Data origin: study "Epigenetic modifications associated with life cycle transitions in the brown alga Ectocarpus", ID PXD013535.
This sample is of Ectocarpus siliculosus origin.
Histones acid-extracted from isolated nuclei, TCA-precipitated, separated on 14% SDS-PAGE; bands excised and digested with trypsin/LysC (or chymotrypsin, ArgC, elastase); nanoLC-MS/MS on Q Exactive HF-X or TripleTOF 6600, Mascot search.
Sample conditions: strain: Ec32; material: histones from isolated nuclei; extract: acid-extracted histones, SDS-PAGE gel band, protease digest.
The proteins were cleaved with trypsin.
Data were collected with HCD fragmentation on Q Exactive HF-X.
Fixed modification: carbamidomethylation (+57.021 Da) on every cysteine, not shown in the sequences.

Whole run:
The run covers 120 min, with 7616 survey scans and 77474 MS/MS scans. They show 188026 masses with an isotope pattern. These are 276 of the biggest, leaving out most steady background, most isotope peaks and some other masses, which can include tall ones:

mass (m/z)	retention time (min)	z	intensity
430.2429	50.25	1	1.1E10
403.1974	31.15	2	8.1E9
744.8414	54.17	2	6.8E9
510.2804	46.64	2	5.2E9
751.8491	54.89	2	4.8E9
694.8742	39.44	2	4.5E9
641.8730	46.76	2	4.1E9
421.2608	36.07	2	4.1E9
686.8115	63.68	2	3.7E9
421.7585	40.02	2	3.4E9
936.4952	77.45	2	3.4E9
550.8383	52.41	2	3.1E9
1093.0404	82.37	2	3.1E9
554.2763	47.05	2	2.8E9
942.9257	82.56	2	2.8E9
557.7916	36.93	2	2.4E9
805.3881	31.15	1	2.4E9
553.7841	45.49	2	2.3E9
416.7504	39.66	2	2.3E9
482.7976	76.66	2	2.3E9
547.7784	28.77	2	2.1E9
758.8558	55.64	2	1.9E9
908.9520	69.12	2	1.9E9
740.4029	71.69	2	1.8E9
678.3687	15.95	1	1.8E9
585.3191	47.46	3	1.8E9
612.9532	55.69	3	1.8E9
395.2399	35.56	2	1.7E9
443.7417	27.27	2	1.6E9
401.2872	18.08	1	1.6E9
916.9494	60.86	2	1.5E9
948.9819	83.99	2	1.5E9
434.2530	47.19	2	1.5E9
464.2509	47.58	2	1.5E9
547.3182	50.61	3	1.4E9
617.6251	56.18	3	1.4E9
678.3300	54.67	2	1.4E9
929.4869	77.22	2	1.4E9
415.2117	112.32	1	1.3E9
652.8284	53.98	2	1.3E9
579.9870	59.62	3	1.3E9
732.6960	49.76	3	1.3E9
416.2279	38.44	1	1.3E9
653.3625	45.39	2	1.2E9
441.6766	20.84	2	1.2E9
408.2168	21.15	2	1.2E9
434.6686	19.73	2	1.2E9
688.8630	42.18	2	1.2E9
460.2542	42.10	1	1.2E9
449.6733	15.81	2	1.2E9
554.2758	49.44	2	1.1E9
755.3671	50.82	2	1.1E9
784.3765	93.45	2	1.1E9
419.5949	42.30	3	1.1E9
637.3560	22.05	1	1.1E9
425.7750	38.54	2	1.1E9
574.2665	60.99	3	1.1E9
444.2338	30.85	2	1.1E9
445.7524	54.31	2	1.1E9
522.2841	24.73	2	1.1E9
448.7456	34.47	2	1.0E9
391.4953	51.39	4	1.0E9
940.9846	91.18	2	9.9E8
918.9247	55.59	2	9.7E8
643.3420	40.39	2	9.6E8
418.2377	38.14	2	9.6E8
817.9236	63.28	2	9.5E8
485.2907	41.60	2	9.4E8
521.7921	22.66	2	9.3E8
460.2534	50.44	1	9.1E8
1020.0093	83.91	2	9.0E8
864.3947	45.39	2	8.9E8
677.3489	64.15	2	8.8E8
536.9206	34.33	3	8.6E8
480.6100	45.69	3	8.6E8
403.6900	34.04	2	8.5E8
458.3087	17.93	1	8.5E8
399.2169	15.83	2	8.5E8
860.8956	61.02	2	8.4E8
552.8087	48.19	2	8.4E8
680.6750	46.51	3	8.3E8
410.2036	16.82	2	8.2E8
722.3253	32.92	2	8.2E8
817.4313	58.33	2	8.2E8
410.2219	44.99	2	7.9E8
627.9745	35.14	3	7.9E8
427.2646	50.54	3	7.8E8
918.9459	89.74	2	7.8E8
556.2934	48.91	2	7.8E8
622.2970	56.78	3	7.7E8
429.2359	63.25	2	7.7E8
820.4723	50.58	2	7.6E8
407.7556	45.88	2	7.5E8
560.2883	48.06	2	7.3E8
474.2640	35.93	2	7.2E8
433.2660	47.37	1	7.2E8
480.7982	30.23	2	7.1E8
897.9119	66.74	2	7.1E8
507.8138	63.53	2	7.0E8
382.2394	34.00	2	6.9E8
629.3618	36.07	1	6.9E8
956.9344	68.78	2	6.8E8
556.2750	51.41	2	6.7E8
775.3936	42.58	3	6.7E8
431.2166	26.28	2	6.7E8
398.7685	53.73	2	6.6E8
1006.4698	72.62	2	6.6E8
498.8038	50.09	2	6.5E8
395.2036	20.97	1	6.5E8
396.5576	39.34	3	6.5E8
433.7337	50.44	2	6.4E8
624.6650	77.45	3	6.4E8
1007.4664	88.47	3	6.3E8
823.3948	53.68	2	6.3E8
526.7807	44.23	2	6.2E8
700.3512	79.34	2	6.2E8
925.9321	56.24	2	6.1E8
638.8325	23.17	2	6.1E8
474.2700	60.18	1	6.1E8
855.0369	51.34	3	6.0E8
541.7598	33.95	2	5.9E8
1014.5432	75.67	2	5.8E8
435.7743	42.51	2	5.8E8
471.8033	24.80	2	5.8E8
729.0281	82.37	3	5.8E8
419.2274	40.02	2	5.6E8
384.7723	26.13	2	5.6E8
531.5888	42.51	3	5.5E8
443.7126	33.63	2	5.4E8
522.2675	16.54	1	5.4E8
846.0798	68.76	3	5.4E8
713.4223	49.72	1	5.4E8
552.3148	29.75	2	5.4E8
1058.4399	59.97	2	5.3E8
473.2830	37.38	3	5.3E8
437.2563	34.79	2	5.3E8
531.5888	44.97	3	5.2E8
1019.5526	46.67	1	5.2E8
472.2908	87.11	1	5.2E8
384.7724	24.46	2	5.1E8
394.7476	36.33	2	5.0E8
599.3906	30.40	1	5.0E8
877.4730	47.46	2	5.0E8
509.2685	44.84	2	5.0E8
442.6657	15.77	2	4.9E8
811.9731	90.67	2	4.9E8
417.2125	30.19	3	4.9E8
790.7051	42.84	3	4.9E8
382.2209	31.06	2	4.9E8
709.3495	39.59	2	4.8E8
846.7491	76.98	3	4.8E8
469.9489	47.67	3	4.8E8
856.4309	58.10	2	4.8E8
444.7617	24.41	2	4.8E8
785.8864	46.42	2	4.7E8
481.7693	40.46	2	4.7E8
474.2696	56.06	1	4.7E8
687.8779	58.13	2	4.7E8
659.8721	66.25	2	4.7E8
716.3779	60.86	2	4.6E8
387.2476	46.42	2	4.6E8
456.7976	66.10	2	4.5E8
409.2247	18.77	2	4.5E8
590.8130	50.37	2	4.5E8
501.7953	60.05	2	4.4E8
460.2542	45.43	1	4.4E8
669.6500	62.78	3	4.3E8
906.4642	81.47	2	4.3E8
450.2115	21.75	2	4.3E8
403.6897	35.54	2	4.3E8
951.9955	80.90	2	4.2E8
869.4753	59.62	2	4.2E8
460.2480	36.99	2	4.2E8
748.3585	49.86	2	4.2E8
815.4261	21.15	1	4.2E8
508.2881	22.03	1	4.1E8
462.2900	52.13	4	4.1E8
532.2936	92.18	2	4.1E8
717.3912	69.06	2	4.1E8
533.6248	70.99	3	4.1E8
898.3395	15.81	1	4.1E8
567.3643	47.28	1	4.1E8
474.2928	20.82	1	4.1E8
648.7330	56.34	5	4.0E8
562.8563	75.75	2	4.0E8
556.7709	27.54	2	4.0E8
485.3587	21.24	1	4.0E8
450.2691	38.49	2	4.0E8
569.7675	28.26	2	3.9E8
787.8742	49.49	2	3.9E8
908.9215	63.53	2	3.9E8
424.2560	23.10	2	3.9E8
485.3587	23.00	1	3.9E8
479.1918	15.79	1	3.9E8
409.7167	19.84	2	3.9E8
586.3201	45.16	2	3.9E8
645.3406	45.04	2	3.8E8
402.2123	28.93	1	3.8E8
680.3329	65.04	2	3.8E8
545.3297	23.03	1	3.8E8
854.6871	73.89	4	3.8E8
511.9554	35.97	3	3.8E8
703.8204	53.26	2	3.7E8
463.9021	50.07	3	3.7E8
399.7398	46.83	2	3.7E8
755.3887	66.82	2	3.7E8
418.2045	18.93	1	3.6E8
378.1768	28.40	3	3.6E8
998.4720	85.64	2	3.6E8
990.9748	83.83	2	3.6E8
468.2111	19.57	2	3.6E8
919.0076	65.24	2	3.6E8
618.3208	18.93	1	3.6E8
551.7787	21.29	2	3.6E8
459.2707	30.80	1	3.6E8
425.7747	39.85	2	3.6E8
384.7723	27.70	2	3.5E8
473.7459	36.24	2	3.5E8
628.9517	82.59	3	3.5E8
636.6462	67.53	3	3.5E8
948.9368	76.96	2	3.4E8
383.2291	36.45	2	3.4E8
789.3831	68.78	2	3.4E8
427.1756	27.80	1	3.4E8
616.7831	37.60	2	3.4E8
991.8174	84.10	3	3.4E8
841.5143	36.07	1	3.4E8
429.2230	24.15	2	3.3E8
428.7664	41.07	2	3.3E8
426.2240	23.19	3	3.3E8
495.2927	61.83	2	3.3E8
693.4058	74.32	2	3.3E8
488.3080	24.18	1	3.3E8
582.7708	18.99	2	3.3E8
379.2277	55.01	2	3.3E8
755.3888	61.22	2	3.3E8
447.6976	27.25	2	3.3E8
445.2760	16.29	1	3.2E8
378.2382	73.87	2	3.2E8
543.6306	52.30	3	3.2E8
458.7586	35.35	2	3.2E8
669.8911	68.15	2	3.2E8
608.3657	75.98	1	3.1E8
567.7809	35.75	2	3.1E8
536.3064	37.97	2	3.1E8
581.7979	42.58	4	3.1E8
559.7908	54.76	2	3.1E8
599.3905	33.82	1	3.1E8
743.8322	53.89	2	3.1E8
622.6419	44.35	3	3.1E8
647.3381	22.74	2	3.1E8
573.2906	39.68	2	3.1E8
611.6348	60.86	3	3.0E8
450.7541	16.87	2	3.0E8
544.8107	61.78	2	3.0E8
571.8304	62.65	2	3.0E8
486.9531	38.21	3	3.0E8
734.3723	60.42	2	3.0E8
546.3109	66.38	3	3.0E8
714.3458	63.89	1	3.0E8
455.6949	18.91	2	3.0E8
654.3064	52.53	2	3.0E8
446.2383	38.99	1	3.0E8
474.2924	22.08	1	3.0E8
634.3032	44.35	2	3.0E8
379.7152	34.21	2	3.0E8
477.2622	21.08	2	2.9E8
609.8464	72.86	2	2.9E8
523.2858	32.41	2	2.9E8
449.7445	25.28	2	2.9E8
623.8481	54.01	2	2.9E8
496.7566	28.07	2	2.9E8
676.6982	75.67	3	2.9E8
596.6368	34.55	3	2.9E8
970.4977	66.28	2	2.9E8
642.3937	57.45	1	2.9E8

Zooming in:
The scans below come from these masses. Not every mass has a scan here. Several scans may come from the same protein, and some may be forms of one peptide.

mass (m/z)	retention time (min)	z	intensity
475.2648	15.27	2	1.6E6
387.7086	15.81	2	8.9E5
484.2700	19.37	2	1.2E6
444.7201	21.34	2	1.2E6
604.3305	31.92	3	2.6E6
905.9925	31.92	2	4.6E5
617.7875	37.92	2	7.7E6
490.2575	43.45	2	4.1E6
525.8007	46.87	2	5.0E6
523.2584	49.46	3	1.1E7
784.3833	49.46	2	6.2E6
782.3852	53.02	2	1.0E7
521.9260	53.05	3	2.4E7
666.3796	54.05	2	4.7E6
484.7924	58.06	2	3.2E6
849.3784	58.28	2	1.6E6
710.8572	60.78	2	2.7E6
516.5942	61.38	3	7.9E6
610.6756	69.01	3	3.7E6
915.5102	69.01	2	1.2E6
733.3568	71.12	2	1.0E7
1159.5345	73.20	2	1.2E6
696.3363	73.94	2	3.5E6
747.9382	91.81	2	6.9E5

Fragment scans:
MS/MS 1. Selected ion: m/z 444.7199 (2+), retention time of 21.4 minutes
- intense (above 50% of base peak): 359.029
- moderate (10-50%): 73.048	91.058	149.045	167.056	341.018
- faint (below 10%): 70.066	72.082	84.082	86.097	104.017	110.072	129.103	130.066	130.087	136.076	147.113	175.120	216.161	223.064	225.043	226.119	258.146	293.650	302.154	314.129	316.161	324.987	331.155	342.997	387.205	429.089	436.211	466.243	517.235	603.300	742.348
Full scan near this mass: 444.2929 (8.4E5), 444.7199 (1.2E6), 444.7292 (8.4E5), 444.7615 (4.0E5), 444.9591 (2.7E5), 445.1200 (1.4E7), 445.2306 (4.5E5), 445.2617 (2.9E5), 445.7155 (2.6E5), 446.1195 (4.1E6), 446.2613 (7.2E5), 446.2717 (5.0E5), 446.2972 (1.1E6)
Best match: DGLHQYR [0.90]
From: Eukaryotic translation initiation factor 3 subunit A (EIF3a, D7FZL6)
Peak annotations: [(86.097, "imm L/I"), (110.072, "imm H"), (136.076, "imm Y"), (175.120, "y1"), (258.146, "a3"), (302.154, "y4^2"), (387.205, "y6^2"), (436.211, "precursor-NH3^2"), (466.243, "y3"), (603.300, "y4")]

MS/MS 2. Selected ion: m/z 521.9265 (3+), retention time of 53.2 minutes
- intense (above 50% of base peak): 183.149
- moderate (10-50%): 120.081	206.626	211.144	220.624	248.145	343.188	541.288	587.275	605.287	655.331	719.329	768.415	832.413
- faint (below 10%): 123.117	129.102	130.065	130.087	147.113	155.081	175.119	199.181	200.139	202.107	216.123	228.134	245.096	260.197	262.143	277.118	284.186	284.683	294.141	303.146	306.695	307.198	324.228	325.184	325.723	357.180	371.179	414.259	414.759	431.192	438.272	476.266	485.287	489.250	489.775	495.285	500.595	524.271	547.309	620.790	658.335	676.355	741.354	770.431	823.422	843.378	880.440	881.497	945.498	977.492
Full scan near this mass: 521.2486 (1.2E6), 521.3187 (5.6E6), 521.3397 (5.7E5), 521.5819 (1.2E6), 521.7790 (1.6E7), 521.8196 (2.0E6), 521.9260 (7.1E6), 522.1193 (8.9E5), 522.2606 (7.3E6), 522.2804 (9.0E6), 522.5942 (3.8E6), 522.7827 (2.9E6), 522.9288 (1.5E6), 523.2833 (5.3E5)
Best match: RWPM(ox)PGFEASELK [0.99]
From: Serine hydroxymethyltransferase (SHMT2, D8LFD6)
Peak annotations: [(120.081, "imm F"), (129.102, "y1-H2O"), (130.087, "y1-NH3"), (147.113, "y1"), (220.624, "b3^2"), (260.197, "y2"), (294.141, "b4^2"), (343.188, "b2"), (371.179, "b6^2"), (476.266, "y4"), (489.250, "y9^2"), (500.595, "precursor-CH4SO^3"), (547.309, "y5"), (587.275, "b4"), (658.335, "y6-H2O"), (676.355, "y6"), (741.354, "b6"), (823.422, "y7"), (880.440, "y8"), (977.492, "y9")]

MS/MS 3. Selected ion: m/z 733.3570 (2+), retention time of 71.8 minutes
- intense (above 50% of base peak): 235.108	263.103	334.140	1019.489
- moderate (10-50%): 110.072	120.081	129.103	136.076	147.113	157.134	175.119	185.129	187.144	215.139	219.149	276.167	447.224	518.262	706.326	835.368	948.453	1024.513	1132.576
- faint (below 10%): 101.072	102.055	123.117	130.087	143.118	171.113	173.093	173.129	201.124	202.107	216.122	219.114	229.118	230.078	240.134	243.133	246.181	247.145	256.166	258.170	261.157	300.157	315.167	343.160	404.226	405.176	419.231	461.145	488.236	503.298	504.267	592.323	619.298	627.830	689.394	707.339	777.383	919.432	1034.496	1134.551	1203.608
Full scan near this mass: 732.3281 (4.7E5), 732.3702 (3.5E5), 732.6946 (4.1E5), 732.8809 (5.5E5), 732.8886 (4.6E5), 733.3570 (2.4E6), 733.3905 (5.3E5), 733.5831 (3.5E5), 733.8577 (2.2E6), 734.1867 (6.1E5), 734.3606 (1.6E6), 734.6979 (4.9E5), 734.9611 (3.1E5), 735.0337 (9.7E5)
Best match: DFAIALESDEEVK [0.99]
From: Serine hydroxymethyltransferase (SHMT2, D8LFD6)
Peak annotations: [(102.055, "imm E"), (120.081, "imm F"), (129.103, "y1-H2O"), (130.087, "y1-NH3"), (147.113, "y1"), (157.134, "int(AI-CO)"), (185.129, "int(AI)"), (201.124, "int(EV-CO)"), (215.139, "int(LE-CO)"), (219.114, "int(FA)"), (229.118, "int(EV)"), (235.108, "a2"), (243.133, "int(LE)"), (246.181, "y2"), (256.166, "int(AIA)"), (263.103, "b2"), (334.140, "b3"), (419.231, "a4"), (447.224, "b4"), (504.267, "y4"), (518.262, "b5"), (619.298, "y5"), (706.326, "y6"), (835.368, "y7"), (948.453, "y8"), (1019.489, "y9"), (1132.576, "y10"), (1203.608, "y11")]

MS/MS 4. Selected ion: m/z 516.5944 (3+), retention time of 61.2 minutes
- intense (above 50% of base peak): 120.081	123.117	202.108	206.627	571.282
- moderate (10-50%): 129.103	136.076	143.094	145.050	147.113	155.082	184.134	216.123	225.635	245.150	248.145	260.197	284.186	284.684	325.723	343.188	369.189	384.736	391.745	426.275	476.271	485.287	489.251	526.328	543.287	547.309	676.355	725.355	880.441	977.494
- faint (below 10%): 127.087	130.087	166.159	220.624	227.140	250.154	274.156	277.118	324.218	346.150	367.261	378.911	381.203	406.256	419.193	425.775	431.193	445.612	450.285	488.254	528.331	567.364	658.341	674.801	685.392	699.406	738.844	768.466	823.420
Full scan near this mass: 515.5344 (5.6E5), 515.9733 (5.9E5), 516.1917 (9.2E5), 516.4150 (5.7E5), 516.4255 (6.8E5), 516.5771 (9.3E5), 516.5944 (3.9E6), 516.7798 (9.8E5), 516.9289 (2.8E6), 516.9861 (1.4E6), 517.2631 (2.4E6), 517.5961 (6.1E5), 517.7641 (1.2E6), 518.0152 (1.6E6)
Compared with scan 2, the neutral mass is about 16.00 Da lighter. Shared peaks include that scan's y2, y4, y5, y6, y7, y8, y9 and y9^2. Shifted by that mass: scan 2's b4 to 571.282, b6 to 725.355.
Best match: RWPMPGFEASELK [0.99]
From: Serine hydroxymethyltransferase (SHMT2, D8LFD6)
Peak annotations: [(120.081, "imm F"), (129.103, "y1-H2O"), (130.087, "y1-NH3"), (147.113, "y1"), (220.624, "b3^2"), (260.197, "y2"), (274.156, "y5^2"), (343.188, "b2"), (431.193, "int(PGFE)"), (476.271, "y4"), (489.251, "y9^2"), (543.287, "a4"), (547.309, "y5"), (571.282, "b4"), (658.341, "y6-H2O"), (676.355, "y6"), (725.355, "b6"), (823.420, "y7"), (880.441, "y8"), (977.494, "y9")]

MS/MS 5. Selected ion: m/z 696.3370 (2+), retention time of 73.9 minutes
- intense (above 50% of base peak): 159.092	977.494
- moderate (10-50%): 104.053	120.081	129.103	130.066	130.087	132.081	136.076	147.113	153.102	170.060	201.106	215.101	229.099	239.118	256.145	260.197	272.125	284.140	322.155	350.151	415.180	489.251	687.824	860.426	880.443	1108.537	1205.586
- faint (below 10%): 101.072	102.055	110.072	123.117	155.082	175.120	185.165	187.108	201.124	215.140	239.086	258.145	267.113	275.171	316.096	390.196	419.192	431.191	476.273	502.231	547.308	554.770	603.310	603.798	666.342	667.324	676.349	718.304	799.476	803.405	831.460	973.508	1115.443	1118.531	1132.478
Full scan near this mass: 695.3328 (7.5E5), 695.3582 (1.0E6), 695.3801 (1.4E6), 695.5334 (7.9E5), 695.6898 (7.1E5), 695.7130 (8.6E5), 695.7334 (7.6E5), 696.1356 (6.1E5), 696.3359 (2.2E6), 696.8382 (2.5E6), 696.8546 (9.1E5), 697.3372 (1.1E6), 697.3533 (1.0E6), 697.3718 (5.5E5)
Against scan 4, this peptide measures about 156.10 Da lighter. Shared peaks include scan 4's y1, y2, y4, y5, y6, y8, y9 and y9^2. Moved by the same mass: scan 4's b4 to 415.180 (b3 here).
Best match: WPMPGFEASELK [0.99]
From: Serine hydroxymethyltransferase (SHMT2, D8LFD6)
Peak annotations: [(102.055, "imm E"), (104.053, "imm M"), (120.081, "imm F"), (129.103, "y1-H2O"), (130.087, "y1-NH3"), (147.113, "y1"), (155.082, "int(PG)"), (159.092, "imm W"), (201.106, "int(PM-CO)"), (229.099, "int(PM)"), (256.145, "a2"), (260.197, "y2"), (284.140, "b2"), (415.180, "b3"), (431.191, "int(PGFE)"), (476.273, "y4"), (489.251, "y9^2"), (502.231, "int(PGFEA)"), (547.308, "y5"), (554.770, "y10^2"), (676.349, "y6"), (687.824, "precursor-NH3^2"), (880.443, "y8"), (977.494, "y9"), (1108.537, "y10"), (1132.478, "b10"), (1205.586, "y11")]

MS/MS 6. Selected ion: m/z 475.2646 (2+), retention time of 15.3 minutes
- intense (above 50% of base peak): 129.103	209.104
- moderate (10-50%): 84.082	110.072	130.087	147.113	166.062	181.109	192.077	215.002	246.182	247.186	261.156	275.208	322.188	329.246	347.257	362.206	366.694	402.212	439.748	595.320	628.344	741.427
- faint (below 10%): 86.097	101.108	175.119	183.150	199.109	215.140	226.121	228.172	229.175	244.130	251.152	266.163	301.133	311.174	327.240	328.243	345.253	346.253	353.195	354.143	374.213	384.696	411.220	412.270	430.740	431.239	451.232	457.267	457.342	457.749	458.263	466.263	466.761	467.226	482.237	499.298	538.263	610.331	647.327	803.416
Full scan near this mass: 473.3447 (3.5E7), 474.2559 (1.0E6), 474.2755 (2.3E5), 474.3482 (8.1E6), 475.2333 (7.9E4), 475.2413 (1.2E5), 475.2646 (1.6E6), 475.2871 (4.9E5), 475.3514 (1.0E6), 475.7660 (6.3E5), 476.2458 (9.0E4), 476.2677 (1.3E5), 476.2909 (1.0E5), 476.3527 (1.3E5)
Best match: AHLESHKK [0.99]
From: Eukaryotic translation initiation factor 3 subunit A (EIF3a, D7FZL6)
Peak annotations: [(84.082, "imm K-NH3"), (86.097, "imm L/I"), (101.108, "imm K"), (110.072, "imm H"), (129.103, "y1-H2O"), (130.087, "y1-NH3"), (147.113, "y1"), (181.109, "a2"), (209.104, "b2"), (226.121, "b4^2"), (251.152, "int(HL)"), (266.163, "int(HK)"), (275.208, "y2"), (322.188, "b3"), (353.195, "int(SHK)"), (354.143, "int(ESH)"), (402.212, "b7^2"), (412.270, "y3"), (430.740, "y7-H2O^2"), (431.239, "y7-NH3^2"), (439.748, "y7^2"), (451.232, "b4"), (466.263, "precursor-H2O^2"), (466.761, "precursor-H2O^2 M+1"), (467.226, "int(HLES)"), (482.237, "int(ESHK)"), (499.298, "y4"), (538.263, "b5"), (610.331, "y5-H2O"), (628.344, "y5"), (741.427, "y6"), (803.416, "b7")]

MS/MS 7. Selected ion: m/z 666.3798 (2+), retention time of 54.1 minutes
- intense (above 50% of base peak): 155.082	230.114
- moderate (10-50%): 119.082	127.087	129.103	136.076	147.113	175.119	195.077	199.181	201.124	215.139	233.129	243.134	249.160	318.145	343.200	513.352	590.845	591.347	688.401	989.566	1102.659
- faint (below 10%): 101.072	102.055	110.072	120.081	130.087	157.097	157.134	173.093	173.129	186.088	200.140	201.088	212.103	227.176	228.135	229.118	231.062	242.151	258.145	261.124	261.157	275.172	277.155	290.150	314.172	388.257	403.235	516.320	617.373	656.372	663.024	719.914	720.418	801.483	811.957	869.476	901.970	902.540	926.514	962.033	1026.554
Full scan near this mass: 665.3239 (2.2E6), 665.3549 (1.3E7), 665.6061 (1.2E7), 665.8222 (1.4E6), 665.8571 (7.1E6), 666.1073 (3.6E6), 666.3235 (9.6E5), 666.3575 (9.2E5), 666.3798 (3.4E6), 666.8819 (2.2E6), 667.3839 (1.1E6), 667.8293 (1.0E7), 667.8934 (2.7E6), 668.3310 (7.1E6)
Best match: TQLSTLATQLQK [0.99]
From: Eukaryotic translation initiation factor 3 subunit A (EIF3a, D7FZL6)
Peak annotations: [(101.072, "imm Q"), (129.103, "y1-H2O"), (130.087, "y1-NH3"), (147.113, "y1"), (212.103, "b2-H2O"), (230.114, "b2"), (258.145, "y2-NH3"), (275.172, "y2"), (343.200, "b3"), (388.257, "y3"), (516.320, "y4"), (617.373, "y5"), (688.401, "y6"), (801.483, "y7"), (902.540, "y8"), (989.566, "y9"), (1102.659, "y10")]

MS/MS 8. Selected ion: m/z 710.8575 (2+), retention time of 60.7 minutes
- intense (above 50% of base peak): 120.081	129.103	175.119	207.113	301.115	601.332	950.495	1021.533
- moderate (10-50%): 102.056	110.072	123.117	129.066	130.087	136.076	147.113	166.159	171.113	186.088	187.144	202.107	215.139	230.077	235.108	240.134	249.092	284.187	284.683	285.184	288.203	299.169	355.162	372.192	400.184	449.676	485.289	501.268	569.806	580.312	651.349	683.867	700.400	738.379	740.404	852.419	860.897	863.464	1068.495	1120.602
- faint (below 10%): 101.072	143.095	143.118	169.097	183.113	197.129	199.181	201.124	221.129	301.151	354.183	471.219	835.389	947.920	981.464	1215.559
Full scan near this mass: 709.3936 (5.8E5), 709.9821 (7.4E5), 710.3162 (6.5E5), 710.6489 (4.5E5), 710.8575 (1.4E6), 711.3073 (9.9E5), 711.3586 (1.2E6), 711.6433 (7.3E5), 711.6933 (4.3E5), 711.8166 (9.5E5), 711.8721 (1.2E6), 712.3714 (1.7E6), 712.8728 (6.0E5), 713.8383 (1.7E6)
Best match: AGGDVASYVPSLER [0.99]
From: Eukaryotic translation initiation factor 3 subunit A (EIF3a, D7FZL6)
Peak annotations: [(101.072, "a2"), (102.056, "imm E"), (129.066, "b2"), (136.076, "imm Y"), (175.119, "y1"), (186.088, "b3"), (230.077, "int(GGD)"), (301.115, "b4"), (400.184, "b5"), (471.219, "b6"), (601.332, "y5"), (700.400, "y6"), (863.464, "y7"), (950.495, "y8"), (1021.533, "y9"), (1120.602, "y10")]
Likely co-fragmented peptide: M(ox)TFNSM(ox)ATFSENSAYELR, 3+, precursor 710.97. Ions: b2 249.092, y2 288.203, y4 580.312, y5 651.349, y6 738.379, y7 852.419, y8 981.464, y9 1068.495, y10 1215.559

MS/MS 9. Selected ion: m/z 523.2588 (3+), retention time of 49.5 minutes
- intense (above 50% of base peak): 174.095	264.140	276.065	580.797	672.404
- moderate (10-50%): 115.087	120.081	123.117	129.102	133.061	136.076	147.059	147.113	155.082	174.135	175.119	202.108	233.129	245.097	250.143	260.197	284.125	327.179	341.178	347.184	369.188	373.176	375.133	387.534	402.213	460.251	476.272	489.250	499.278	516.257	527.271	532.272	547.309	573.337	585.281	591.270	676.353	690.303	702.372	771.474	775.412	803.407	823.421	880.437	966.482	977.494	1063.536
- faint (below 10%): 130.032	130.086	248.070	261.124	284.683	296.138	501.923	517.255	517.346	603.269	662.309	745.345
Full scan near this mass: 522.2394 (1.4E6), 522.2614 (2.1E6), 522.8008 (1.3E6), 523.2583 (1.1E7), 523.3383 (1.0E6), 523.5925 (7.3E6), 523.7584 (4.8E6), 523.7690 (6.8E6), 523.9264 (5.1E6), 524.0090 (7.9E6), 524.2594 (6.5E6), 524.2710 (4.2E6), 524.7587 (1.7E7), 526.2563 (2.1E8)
Against scan 2, the neutral mass is about 4.00 Da heavier. Shared peaks include that scan's y2, y4, y5, y6, y7, y8, y9 and y9^2. Moved by the same mass, divided by the ion's charge: scan 2's b2 to 347.184, b4 to 591.270, b4^2 to 296.138, b6 to 745.345, b6^2 to 373.176.
Best match: RW(kyn)PM(ox)PGFEASELK [0.85] / RW(kyn)P(ox)MPGFEASELK [0.05]
The fragments leave the site open.
From: Serine hydroxymethyltransferase (SHMT2, D8LFD6)
Peak annotations, taking the likeliest candidate: [(120.081, "imm F"), (129.102, "y1-H2O"), (130.086, "y1-NH3"), (147.113, "y1"), (174.095, "b2^2"), (260.197, "y2"), (296.138, "b4^2"), (347.184, "b2"), (373.176, "b6^2"), (476.272, "y4"), (489.250, "y9^2"), (501.923, "precursor-CH4SO^3"), (517.255, "precursor-H2O^3"), (527.271, "b4-CH4SO"), (547.309, "y5"), (591.270, "b4"), (676.353, "y6"), (745.345, "b6"), (823.421, "y7"), (880.437, "y8"), (977.494, "y9")]

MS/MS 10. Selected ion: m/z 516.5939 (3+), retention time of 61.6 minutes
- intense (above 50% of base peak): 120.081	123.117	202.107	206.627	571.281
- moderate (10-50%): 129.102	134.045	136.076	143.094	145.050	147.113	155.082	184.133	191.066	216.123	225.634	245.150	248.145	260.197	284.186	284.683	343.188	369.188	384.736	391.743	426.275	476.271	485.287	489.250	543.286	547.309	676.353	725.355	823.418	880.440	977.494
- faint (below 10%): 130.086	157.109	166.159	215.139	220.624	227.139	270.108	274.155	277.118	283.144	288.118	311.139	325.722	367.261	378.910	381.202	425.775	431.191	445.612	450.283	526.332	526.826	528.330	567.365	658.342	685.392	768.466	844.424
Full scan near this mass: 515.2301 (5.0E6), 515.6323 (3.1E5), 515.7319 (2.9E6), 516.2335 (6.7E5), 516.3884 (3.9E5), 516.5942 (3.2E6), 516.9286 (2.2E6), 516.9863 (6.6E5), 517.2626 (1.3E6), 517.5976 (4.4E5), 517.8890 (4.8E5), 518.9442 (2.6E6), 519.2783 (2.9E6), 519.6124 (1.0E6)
Same precursor as scan 4 and at about the same time. Shared peaks include that scan's y4, y5, y5^2, y6, y7, y8, y9 and y9^2.
Best match: RWPMPGFEASELK [0.99]
From: Serine hydroxymethyltransferase (SHMT2, D8LFD6)
Peak annotations: [(120.081, "imm F"), (129.102, "y1-H2O"), (130.086, "y1-NH3"), (147.113, "y1"), (220.624, "b3^2"), (260.197, "y2"), (270.108, "int(EAS-H2O)"), (274.155, "y5^2"), (288.118, "int(EAS)"), (343.188, "b2"), (431.191, "int(PGFE)"), (476.271, "y4"), (489.250, "y9^2"), (543.286, "a4"), (547.309, "y5"), (571.281, "b4"), (658.342, "y6-H2O"), (676.353, "y6"), (725.355, "b6"), (823.418, "y7"), (880.440, "y8"), (977.494, "y9")]

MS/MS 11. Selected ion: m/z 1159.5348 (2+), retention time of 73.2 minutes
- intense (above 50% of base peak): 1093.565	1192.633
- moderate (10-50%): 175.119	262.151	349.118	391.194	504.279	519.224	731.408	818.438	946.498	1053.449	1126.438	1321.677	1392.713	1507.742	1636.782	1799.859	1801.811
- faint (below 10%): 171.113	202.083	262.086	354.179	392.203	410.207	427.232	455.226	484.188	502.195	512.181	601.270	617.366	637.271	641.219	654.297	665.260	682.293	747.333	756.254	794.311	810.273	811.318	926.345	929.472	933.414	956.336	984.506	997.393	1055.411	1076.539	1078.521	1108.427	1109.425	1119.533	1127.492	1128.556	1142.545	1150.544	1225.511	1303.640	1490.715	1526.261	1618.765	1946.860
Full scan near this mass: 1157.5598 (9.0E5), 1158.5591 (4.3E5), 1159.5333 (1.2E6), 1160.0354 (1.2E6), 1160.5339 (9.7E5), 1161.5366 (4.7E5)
Best match: AVSNM(ox)YEDAEVFQSNILESR [0.99]
From: Eukaryotic translation initiation factor 3 subunit A (EIF3a, D7FZL6)
Peak annotations: [(171.113, "b2"), (175.119, "y1"), (202.083, "int(SN)"), (262.086, "int(NM(ox))"), (262.151, "y2"), (349.118, "int(SNM(ox))"), (354.179, "b4-H2O"), (391.194, "y3"), (455.226, "b5-CH4SO"), (502.195, "b5-NH3"), (504.279, "y4"), (512.181, "int(SNM(ox)Y)"), (519.224, "b5"), (617.366, "y5"), (654.297, "a6"), (665.260, "b6-NH3"), (682.293, "b6"), (731.408, "y6"), (747.333, "b7-CH4SO"), (794.311, "b7-NH3"), (818.438, "y7"), (929.472, "y8-NH3"), (946.498, "y8"), (997.393, "b9"), (1076.539, "y9-NH3"), (1093.565, "y9"), (1108.427, "b10-H2O"), (1109.425, "b10-H2O M+1"), (1126.438, "b10"), (1192.633, "y10"), (1225.511, "b11"), (1321.677, "y11"), (1392.713, "y12"), (1490.715, "y13-NH3"), (1507.742, "y13"), (1618.765, "y14-H2O"), (1636.782, "y14"), (1799.859, "y15")]

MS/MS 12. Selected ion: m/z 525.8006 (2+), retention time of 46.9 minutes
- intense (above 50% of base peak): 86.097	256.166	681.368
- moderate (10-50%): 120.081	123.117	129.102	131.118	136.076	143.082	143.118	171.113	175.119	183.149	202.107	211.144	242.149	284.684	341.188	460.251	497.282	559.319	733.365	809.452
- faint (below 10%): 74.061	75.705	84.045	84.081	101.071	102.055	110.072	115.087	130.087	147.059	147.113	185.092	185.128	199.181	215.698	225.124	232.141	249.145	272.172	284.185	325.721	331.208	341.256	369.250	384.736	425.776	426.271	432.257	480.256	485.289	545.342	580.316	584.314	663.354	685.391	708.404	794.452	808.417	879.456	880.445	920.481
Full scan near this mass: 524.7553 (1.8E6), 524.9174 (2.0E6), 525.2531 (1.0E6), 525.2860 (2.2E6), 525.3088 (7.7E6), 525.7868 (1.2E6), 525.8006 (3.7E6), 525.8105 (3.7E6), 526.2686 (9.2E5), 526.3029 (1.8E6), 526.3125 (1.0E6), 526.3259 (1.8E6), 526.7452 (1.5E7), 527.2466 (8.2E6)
Best match: LQTYLTGVR [0.99]
From: Eukaryotic translation initiation factor 3 subunit A (EIF3a, D7FZL6)
Peak annotations: [(74.061, "imm T"), (84.045, "imm Q-NH3"), (86.097, "imm L/I"), (101.071, "imm Q"), (136.076, "imm Y"), (175.119, "y1"), (225.124, "b2-NH3"), (242.149, "b2"), (331.208, "y3"), (432.257, "y4"), (460.251, "y8-H2O^2"), (545.342, "y5"), (708.404, "y6"), (809.452, "y7"), (920.481, "y8-NH3")]

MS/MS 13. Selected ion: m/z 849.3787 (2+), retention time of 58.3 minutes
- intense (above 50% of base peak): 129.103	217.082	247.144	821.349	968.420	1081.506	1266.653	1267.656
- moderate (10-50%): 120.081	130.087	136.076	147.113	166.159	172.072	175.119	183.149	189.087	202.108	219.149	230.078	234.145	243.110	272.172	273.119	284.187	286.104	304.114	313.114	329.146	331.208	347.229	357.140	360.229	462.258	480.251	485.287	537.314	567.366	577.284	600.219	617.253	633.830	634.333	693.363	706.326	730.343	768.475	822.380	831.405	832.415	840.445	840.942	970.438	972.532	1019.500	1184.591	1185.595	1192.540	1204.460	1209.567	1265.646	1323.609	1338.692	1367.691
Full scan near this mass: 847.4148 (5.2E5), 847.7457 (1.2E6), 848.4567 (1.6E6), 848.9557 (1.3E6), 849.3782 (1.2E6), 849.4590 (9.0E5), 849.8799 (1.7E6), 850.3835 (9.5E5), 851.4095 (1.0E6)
Best match: SESANQLFDEDDLSK [0.99]
From: Eukaryotic translation initiation factor 3 subunit A (EIF3a, D7FZL6)
Peak annotations: [(120.081, "imm F"), (129.103, "y1-H2O"), (130.087, "y1-NH3"), (147.113, "y1"), (189.087, "a2"), (217.082, "b2"), (234.145, "y2"), (243.110, "int(NQ)"), (273.119, "int(SAN)"), (286.104, "b3-H2O"), (304.114, "b3"), (347.229, "y3"), (357.140, "b4-H2O"), (462.258, "y4"), (577.284, "y5"), (617.253, "b6"), (706.326, "y6"), (730.343, "b7"), (821.349, "y7"), (968.420, "y8"), (1081.506, "y9"), (1192.540, "y10-NH3"), (1209.567, "y10"), (1323.609, "y11")]

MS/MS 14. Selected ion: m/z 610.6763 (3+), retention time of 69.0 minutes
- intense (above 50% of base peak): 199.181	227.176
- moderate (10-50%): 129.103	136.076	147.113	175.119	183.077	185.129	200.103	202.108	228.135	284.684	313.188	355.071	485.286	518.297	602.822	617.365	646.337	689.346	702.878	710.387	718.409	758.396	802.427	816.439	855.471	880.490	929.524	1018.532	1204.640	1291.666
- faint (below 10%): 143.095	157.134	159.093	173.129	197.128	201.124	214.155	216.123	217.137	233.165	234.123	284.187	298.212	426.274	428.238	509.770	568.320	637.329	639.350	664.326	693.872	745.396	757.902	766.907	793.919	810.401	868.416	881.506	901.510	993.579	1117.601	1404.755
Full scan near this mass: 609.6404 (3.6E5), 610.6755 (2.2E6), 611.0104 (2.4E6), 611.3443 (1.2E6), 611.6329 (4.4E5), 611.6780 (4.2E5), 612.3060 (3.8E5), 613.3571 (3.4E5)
Best match: LLAQLSSVYHTVTLER [0.99]
From: Eukaryotic translation initiation factor 3 subunit A (EIF3a, D7FZL6)
Peak annotations: [(136.076, "imm Y"), (157.134, "int(LA-CO)"), (173.129, "int(LS-CO)"), (175.119, "y1"), (185.129, "int(LA)"), (199.181, "a2"), (200.103, "int(AQ)"), (201.124, "int(LS)"), (227.176, "b2"), (298.212, "b3"), (313.188, "int(LAQ)"), (426.274, "b4"), (428.238, "y7^2"), (509.770, "y8^2"), (518.297, "y4"), (602.822, "y10^2"), (617.365, "y5"), (637.329, "y11-H2O^2"), (646.337, "y11^2"), (693.872, "y12-H2O^2"), (702.878, "y12^2"), (718.409, "y6"), (757.902, "y13-H2O^2"), (758.396, "y13-NH3^2"), (766.907, "y13^2"), (793.919, "y14-NH3^2"), (802.427, "y14^2"), (855.471, "y7"), (1018.532, "y8"), (1117.601, "y9"), (1204.640, "y10"), (1291.666, "y11"), (1404.755, "y12")]

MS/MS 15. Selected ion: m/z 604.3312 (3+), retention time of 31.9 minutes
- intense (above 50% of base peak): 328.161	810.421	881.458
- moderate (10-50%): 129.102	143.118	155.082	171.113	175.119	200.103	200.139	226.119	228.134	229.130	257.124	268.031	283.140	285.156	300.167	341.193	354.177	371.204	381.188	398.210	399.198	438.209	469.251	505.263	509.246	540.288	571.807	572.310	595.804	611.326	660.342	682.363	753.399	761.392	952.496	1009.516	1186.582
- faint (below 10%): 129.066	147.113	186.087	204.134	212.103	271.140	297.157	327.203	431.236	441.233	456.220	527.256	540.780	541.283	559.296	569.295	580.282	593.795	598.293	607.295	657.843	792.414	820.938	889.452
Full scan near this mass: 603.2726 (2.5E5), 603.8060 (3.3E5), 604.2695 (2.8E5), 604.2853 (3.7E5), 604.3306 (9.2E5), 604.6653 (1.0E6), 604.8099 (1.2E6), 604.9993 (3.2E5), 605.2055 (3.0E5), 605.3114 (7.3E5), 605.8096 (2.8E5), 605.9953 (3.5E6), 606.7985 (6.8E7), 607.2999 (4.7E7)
Best match: AVNLVKPAEQTTQQQR [0.99]
From: Eukaryotic translation initiation factor 3 subunit A (EIF3a, D7FZL6)
Peak annotations: [(143.118, "a2"), (171.113, "b2"), (175.119, "y1"), (285.156, "b3"), (327.203, "int(VNL)"), (431.236, "y3"), (541.283, "y4-H2O"), (559.296, "y4"), (593.795, "y10^2"), (657.843, "y11^2"), (660.342, "y5"), (682.363, "b13-NH3^2"), (761.392, "y6"), (810.421, "b15-NH3^2"), (820.938, "y14^2"), (889.452, "y7"), (1186.582, "y10")]

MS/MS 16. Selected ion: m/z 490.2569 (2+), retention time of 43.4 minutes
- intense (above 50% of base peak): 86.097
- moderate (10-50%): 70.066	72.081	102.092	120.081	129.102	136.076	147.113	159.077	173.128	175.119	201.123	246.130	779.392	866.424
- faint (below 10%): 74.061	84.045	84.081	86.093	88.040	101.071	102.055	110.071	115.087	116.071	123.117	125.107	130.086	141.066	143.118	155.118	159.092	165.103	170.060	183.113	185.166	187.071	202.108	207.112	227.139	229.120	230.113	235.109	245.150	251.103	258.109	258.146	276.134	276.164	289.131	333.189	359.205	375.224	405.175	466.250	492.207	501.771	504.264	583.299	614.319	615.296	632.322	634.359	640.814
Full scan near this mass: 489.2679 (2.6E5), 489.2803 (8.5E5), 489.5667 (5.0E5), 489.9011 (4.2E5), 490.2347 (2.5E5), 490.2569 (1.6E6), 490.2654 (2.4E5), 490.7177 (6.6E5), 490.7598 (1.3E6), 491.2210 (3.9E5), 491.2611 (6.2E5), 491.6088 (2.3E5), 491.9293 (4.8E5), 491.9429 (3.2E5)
Best match: LSFQEVEK [0.99]
From: Eukaryotic translation initiation factor 3 subunit A (EIF3a, D7FZL6)
Peak annotations: [(72.081, "imm V"), (84.045, "imm E-H2O"), (84.081, "imm K-NH3"), (86.097, "imm L/I"), (101.071, "imm Q"), (102.055, "imm E"), (120.081, "imm F"), (129.102, "y1-H2O"), (130.086, "y1-NH3"), (147.113, "y1"), (173.128, "a2"), (183.113, "b2-H2O"), (201.123, "b2"), (207.112, "int(SF-CO)"), (229.120, "int(EV)"), (230.113, "int(QE-CO)"), (235.109, "int(SF)"), (258.109, "int(QE)"), (258.146, "y2-H2O"), (276.134, "int(FQ)"), (375.224, "y3"), (405.175, "int(FQE)"), (492.207, "int(SFQE)"), (504.264, "y4"), (614.319, "y5-H2O"), (615.296, "y5-NH3"), (632.322, "y5"), (779.392, "y6"), (866.424, "y7")]

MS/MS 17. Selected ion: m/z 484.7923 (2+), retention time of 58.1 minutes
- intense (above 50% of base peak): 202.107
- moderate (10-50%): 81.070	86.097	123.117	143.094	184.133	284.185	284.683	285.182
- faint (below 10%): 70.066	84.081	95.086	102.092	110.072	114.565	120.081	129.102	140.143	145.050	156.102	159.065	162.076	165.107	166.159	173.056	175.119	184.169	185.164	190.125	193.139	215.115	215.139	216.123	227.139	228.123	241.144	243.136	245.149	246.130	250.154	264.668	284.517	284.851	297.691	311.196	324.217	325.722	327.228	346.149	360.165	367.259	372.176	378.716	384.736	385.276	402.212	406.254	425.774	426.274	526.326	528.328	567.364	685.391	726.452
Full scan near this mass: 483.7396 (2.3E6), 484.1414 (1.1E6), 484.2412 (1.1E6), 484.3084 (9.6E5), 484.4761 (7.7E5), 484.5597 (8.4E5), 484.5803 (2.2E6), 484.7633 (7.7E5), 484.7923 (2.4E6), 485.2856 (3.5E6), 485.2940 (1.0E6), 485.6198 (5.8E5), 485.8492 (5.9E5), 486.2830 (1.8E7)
Best match: no reliable match

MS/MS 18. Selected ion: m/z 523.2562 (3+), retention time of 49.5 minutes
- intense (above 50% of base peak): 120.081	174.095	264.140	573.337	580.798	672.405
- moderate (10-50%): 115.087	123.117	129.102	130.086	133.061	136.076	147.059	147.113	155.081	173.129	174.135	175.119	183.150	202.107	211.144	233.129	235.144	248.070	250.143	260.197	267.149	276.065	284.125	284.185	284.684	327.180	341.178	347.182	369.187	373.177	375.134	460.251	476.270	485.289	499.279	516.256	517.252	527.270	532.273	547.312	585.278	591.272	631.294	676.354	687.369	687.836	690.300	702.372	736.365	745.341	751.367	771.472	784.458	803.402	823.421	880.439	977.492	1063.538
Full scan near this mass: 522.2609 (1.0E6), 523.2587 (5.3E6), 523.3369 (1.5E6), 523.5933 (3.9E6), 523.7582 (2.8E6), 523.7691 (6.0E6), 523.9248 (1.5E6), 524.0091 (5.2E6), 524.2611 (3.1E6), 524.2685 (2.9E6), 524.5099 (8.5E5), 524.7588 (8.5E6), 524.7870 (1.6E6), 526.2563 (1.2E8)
The same precursor as scan 9 and at about the same time. Shared peaks include scan 9's y1, y2, y4, y5, y6, y7, y8 and y9.
Best match: RW(kyn)PM(ox)PGFEASELK [0.80] / RW(kyn)P(ox)MPGFEASELK [0.05]
The fragments leave the site open.
From: Serine hydroxymethyltransferase (SHMT2, D8LFD6)
Peak annotations, taking the likeliest candidate: [(120.081, "imm F"), (129.102, "y1-H2O"), (130.086, "y1-NH3"), (147.113, "y1"), (174.095, "b2^2"), (260.197, "y2"), (347.182, "b2"), (373.177, "b6^2"), (476.270, "y4"), (517.252, "precursor-H2O^3"), (527.270, "b4-CH4SO"), (547.312, "y5"), (591.272, "b4"), (676.354, "y6"), (745.341, "b6"), (823.421, "y7"), (880.439, "y8"), (977.492, "y9")]

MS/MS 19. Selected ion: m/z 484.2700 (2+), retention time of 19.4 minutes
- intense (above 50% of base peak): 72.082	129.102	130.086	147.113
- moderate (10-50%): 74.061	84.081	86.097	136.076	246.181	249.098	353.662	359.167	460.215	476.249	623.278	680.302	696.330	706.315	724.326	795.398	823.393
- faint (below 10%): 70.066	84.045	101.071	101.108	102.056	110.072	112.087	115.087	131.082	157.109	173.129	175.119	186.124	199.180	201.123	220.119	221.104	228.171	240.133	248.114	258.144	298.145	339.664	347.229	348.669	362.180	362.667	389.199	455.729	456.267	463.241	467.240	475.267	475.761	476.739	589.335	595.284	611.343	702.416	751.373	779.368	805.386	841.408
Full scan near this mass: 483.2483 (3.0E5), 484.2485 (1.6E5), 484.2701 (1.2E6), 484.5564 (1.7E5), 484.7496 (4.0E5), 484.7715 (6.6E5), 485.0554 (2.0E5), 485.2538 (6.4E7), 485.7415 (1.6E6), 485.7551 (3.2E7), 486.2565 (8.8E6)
Best match: QHISNLQK [0.60]
From: Eukaryotic translation initiation factor 3 subunit A (EIF3a, D7FZL6), if the peptide is right
Peak annotations: [(84.045, "imm Q-NH3"), (84.081, "imm K-NH3"), (86.097, "imm L/I"), (101.071, "a1"), (101.108, "imm K"), (110.072, "imm H"), (129.102, "y1-H2O"), (130.086, "y1-NH3"), (147.113, "y1"), (248.114, "b2-H2O"), (249.098, "b2-NH3"), (258.144, "y2-NH3"), (362.180, "b3-NH3"), (475.267, "precursor-H2O^2"), (475.761, "precursor-NH3^2"), (589.335, "y5"), (702.416, "y6")]
Likely co-fragmented peptide: RSDTYTVK, 2+, precursor 485.25. Ions: y2 246.181, y3 347.229, b3 359.167, b4 460.215, y5 611.343, b5 623.278, b6 724.326, b7 823.393

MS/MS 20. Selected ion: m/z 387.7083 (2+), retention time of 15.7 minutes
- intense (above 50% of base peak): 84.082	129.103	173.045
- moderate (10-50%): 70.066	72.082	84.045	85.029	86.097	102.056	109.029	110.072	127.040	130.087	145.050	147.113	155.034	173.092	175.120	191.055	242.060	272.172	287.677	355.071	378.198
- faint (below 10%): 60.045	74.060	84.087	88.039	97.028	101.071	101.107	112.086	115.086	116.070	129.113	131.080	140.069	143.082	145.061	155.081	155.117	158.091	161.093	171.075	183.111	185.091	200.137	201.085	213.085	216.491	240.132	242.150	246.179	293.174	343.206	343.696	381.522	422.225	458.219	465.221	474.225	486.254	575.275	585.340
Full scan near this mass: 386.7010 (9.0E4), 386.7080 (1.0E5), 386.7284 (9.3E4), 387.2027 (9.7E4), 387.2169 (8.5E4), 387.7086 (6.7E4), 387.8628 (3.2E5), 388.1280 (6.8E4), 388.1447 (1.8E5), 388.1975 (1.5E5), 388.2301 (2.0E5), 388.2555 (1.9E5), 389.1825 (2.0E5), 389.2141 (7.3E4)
Best match: KAEEAAR [0.75] / KAEAEAR [0.05]
More than one peptide fits the precursor and some of the fragments.
From: Eukaryotic translation initiation factor 3 subunit A (EIF3a, D7FZL6), if the peptide is right
Peak annotations, taking the likeliest candidate: [(84.045, "imm E-H2O"), (84.082, "imm K-NH3"), (101.107, "a1"), (102.056, "imm E"), (112.086, "imm R-NH3"), (129.113, "imm R"), (158.091, "y1-NH3"), (175.120, "y1"), (183.111, "b2-NH3"), (200.137, "b2"), (458.219, "b4"), (575.275, "y5")]

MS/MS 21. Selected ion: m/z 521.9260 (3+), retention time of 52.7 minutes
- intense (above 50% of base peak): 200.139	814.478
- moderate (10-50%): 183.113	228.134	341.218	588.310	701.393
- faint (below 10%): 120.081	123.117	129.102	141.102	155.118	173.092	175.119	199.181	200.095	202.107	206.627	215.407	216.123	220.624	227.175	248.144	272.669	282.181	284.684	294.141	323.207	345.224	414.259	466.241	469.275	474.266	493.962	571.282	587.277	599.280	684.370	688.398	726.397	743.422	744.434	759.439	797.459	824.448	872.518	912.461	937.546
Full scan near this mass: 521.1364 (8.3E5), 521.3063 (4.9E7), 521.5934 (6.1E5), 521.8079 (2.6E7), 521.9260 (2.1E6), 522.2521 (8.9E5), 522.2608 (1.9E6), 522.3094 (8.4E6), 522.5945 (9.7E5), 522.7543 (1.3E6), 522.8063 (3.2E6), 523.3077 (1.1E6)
Best match: TMRDDDKLNEGLR with an M+1 precursor [0.90]
Peak annotations: [(175.119, "y1"), (345.224, "y3"), (474.266, "y4"), (571.282, "y5-NH3"), (588.310, "y5"), (684.370, "y6-NH3"), (701.393, "y6")]

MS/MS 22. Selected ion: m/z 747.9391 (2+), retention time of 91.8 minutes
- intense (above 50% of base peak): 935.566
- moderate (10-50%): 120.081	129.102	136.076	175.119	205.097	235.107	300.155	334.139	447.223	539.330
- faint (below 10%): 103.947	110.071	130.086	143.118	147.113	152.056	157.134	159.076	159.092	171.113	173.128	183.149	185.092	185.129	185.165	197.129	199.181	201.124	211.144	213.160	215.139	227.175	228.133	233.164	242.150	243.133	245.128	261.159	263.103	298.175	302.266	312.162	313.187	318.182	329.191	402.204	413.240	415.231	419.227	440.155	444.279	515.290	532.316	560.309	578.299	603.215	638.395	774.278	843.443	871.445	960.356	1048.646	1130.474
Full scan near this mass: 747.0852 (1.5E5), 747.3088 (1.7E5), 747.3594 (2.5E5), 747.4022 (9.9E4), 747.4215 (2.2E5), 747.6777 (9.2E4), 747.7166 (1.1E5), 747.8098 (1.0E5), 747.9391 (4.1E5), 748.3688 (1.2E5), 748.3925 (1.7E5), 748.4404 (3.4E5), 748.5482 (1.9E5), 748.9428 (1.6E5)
Best match: FGELIPSLVPIPGR [0.99]
From: Uncharacterized protein (Esi_0168_0017, D8LGI3)
Peak annotations: [(120.081, "imm F"), (173.128, "int(SL-CO)"), (175.119, "y1"), (183.149, "int(IP-CO)"), (185.092, "int(PS)"), (185.165, "int(LV-CO)"), (197.129, "int(VP)"), (199.181, "int(LI-CO)"), (201.124, "int(SL)"), (205.097, "b2"), (211.144, "int(IP)"), (213.160, "int(LV)"), (215.139, "int(EL-CO)"), (227.175, "int(LI)"), (243.133, "int(EL)"), (298.175, "int(IPS)"), (300.155, "int(GEL)"), (312.162, "y3-NH3"), (329.191, "y3"), (334.139, "b3"), (413.240, "int(GELI)"), (419.227, "a4"), (447.223, "b4"), (532.316, "a5"), (539.330, "y5"), (560.309, "b5"), (638.395, "y6"), (935.566, "y9"), (1048.646, "y10")]

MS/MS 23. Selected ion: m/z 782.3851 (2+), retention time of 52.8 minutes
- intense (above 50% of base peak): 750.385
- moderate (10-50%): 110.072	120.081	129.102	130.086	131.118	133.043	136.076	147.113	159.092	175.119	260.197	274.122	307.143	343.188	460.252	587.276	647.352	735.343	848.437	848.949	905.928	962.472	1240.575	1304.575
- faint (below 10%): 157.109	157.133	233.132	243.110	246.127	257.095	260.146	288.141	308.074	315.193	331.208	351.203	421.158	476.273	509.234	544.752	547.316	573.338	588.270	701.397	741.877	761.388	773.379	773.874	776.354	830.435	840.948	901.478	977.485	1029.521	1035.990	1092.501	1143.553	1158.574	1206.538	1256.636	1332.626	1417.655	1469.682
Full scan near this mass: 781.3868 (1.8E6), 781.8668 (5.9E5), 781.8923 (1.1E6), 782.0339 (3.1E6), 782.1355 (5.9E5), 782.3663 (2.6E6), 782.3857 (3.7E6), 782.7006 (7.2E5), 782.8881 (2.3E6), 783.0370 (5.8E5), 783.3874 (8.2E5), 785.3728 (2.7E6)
The same neutral mass as scan 2, in a different charge state and at about the same time. Recurring here: scan 2's b2, b4, y1, y2, y4 and y9.
Best match: RWPM(ox)PGFEASELK [0.99]
From: Serine hydroxymethyltransferase (SHMT2, D8LFD6)
Peak annotations: [(120.081, "imm F"), (129.102, "y1-H2O"), (130.086, "y1-NH3"), (147.113, "y1"), (159.092, "imm W"), (260.197, "y2"), (315.193, "a2"), (343.188, "b2"), (476.273, "y4"), (509.234, "b8^2"), (544.752, "b9^2"), (587.276, "b4"), (588.270, "b10^2"), (750.385, "precursor-CH4SO^2"), (773.379, "precursor-H2O^2"), (773.874, "precursor-NH3^2"), (977.485, "y9"), (1240.575, "b11-CH4SO"), (1304.575, "b11"), (1417.655, "b12")]

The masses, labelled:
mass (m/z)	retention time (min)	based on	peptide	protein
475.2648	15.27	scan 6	AHLESHKK	EIF3a
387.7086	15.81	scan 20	KAEEAAR (uncertain)	EIF3a, if the peptide is right
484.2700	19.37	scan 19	QHISNLQK (uncertain)	EIF3a, if the peptide is right
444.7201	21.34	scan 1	DGLHQYR	EIF3a
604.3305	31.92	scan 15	AVNLVKPAEQTTQQQR	EIF3a
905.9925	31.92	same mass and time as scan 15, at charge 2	AVNLVKPAEQTTQQQR	EIF3a
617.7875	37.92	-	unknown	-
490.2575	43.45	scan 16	LSFQEVEK	EIF3a
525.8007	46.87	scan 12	LQTYLTGVR	EIF3a
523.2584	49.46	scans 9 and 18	RW(kyn)PM(ox)PGFEASELK (site uncertain)	SHMT2
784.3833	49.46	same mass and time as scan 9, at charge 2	RW(kyn)PM(ox)PGFEASELK (site uncertain)	SHMT2
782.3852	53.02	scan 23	RWPM(ox)PGFEASELK	SHMT2
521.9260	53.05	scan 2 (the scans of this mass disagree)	RWPM(ox)PGFEASELK	SHMT2
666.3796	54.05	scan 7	TQLSTLATQLQK	EIF3a
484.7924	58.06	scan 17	unknown	-
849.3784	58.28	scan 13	SESANQLFDEDDLSK	EIF3a
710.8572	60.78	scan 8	AGGDVASYVPSLER	EIF3a
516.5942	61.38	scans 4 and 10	RWPMPGFEASELK	SHMT2
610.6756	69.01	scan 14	LLAQLSSVYHTVTLER	EIF3a
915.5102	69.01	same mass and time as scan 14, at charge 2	LLAQLSSVYHTVTLER	EIF3a
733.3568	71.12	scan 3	DFAIALESDEEVK	SHMT2
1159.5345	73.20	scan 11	AVSNM(ox)YEDAEVFQSNILESR	EIF3a
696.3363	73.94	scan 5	WPMPGFEASELK	SHMT2
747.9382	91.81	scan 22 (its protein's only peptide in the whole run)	FGELIPSLVPIPGR	Uncharacterized protein (D8LGI3) (rests on one peptide)

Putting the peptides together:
- Scans 1, 6, 7, 8, 11, 12, 13, 14, 15 and 16: 10 peptides of Eukaryotic translation initiation factor 3 subunit A (EIF3a, D7FZL6). These scans cover residues 72-78, 346-360, 428-441, 447-479, 515-542, 715-722 and 750-769 of its 1118 residues. Scans 19 and 20 may belong here too.
- Scans 2, 3, 4, 5, 9, 10, 18 and 23: 3 peptides of Serine hydroxymethyltransferase (SHMT2, D8LFD6). These scans cover residues 429-441 and 453-465 of its 471 residues.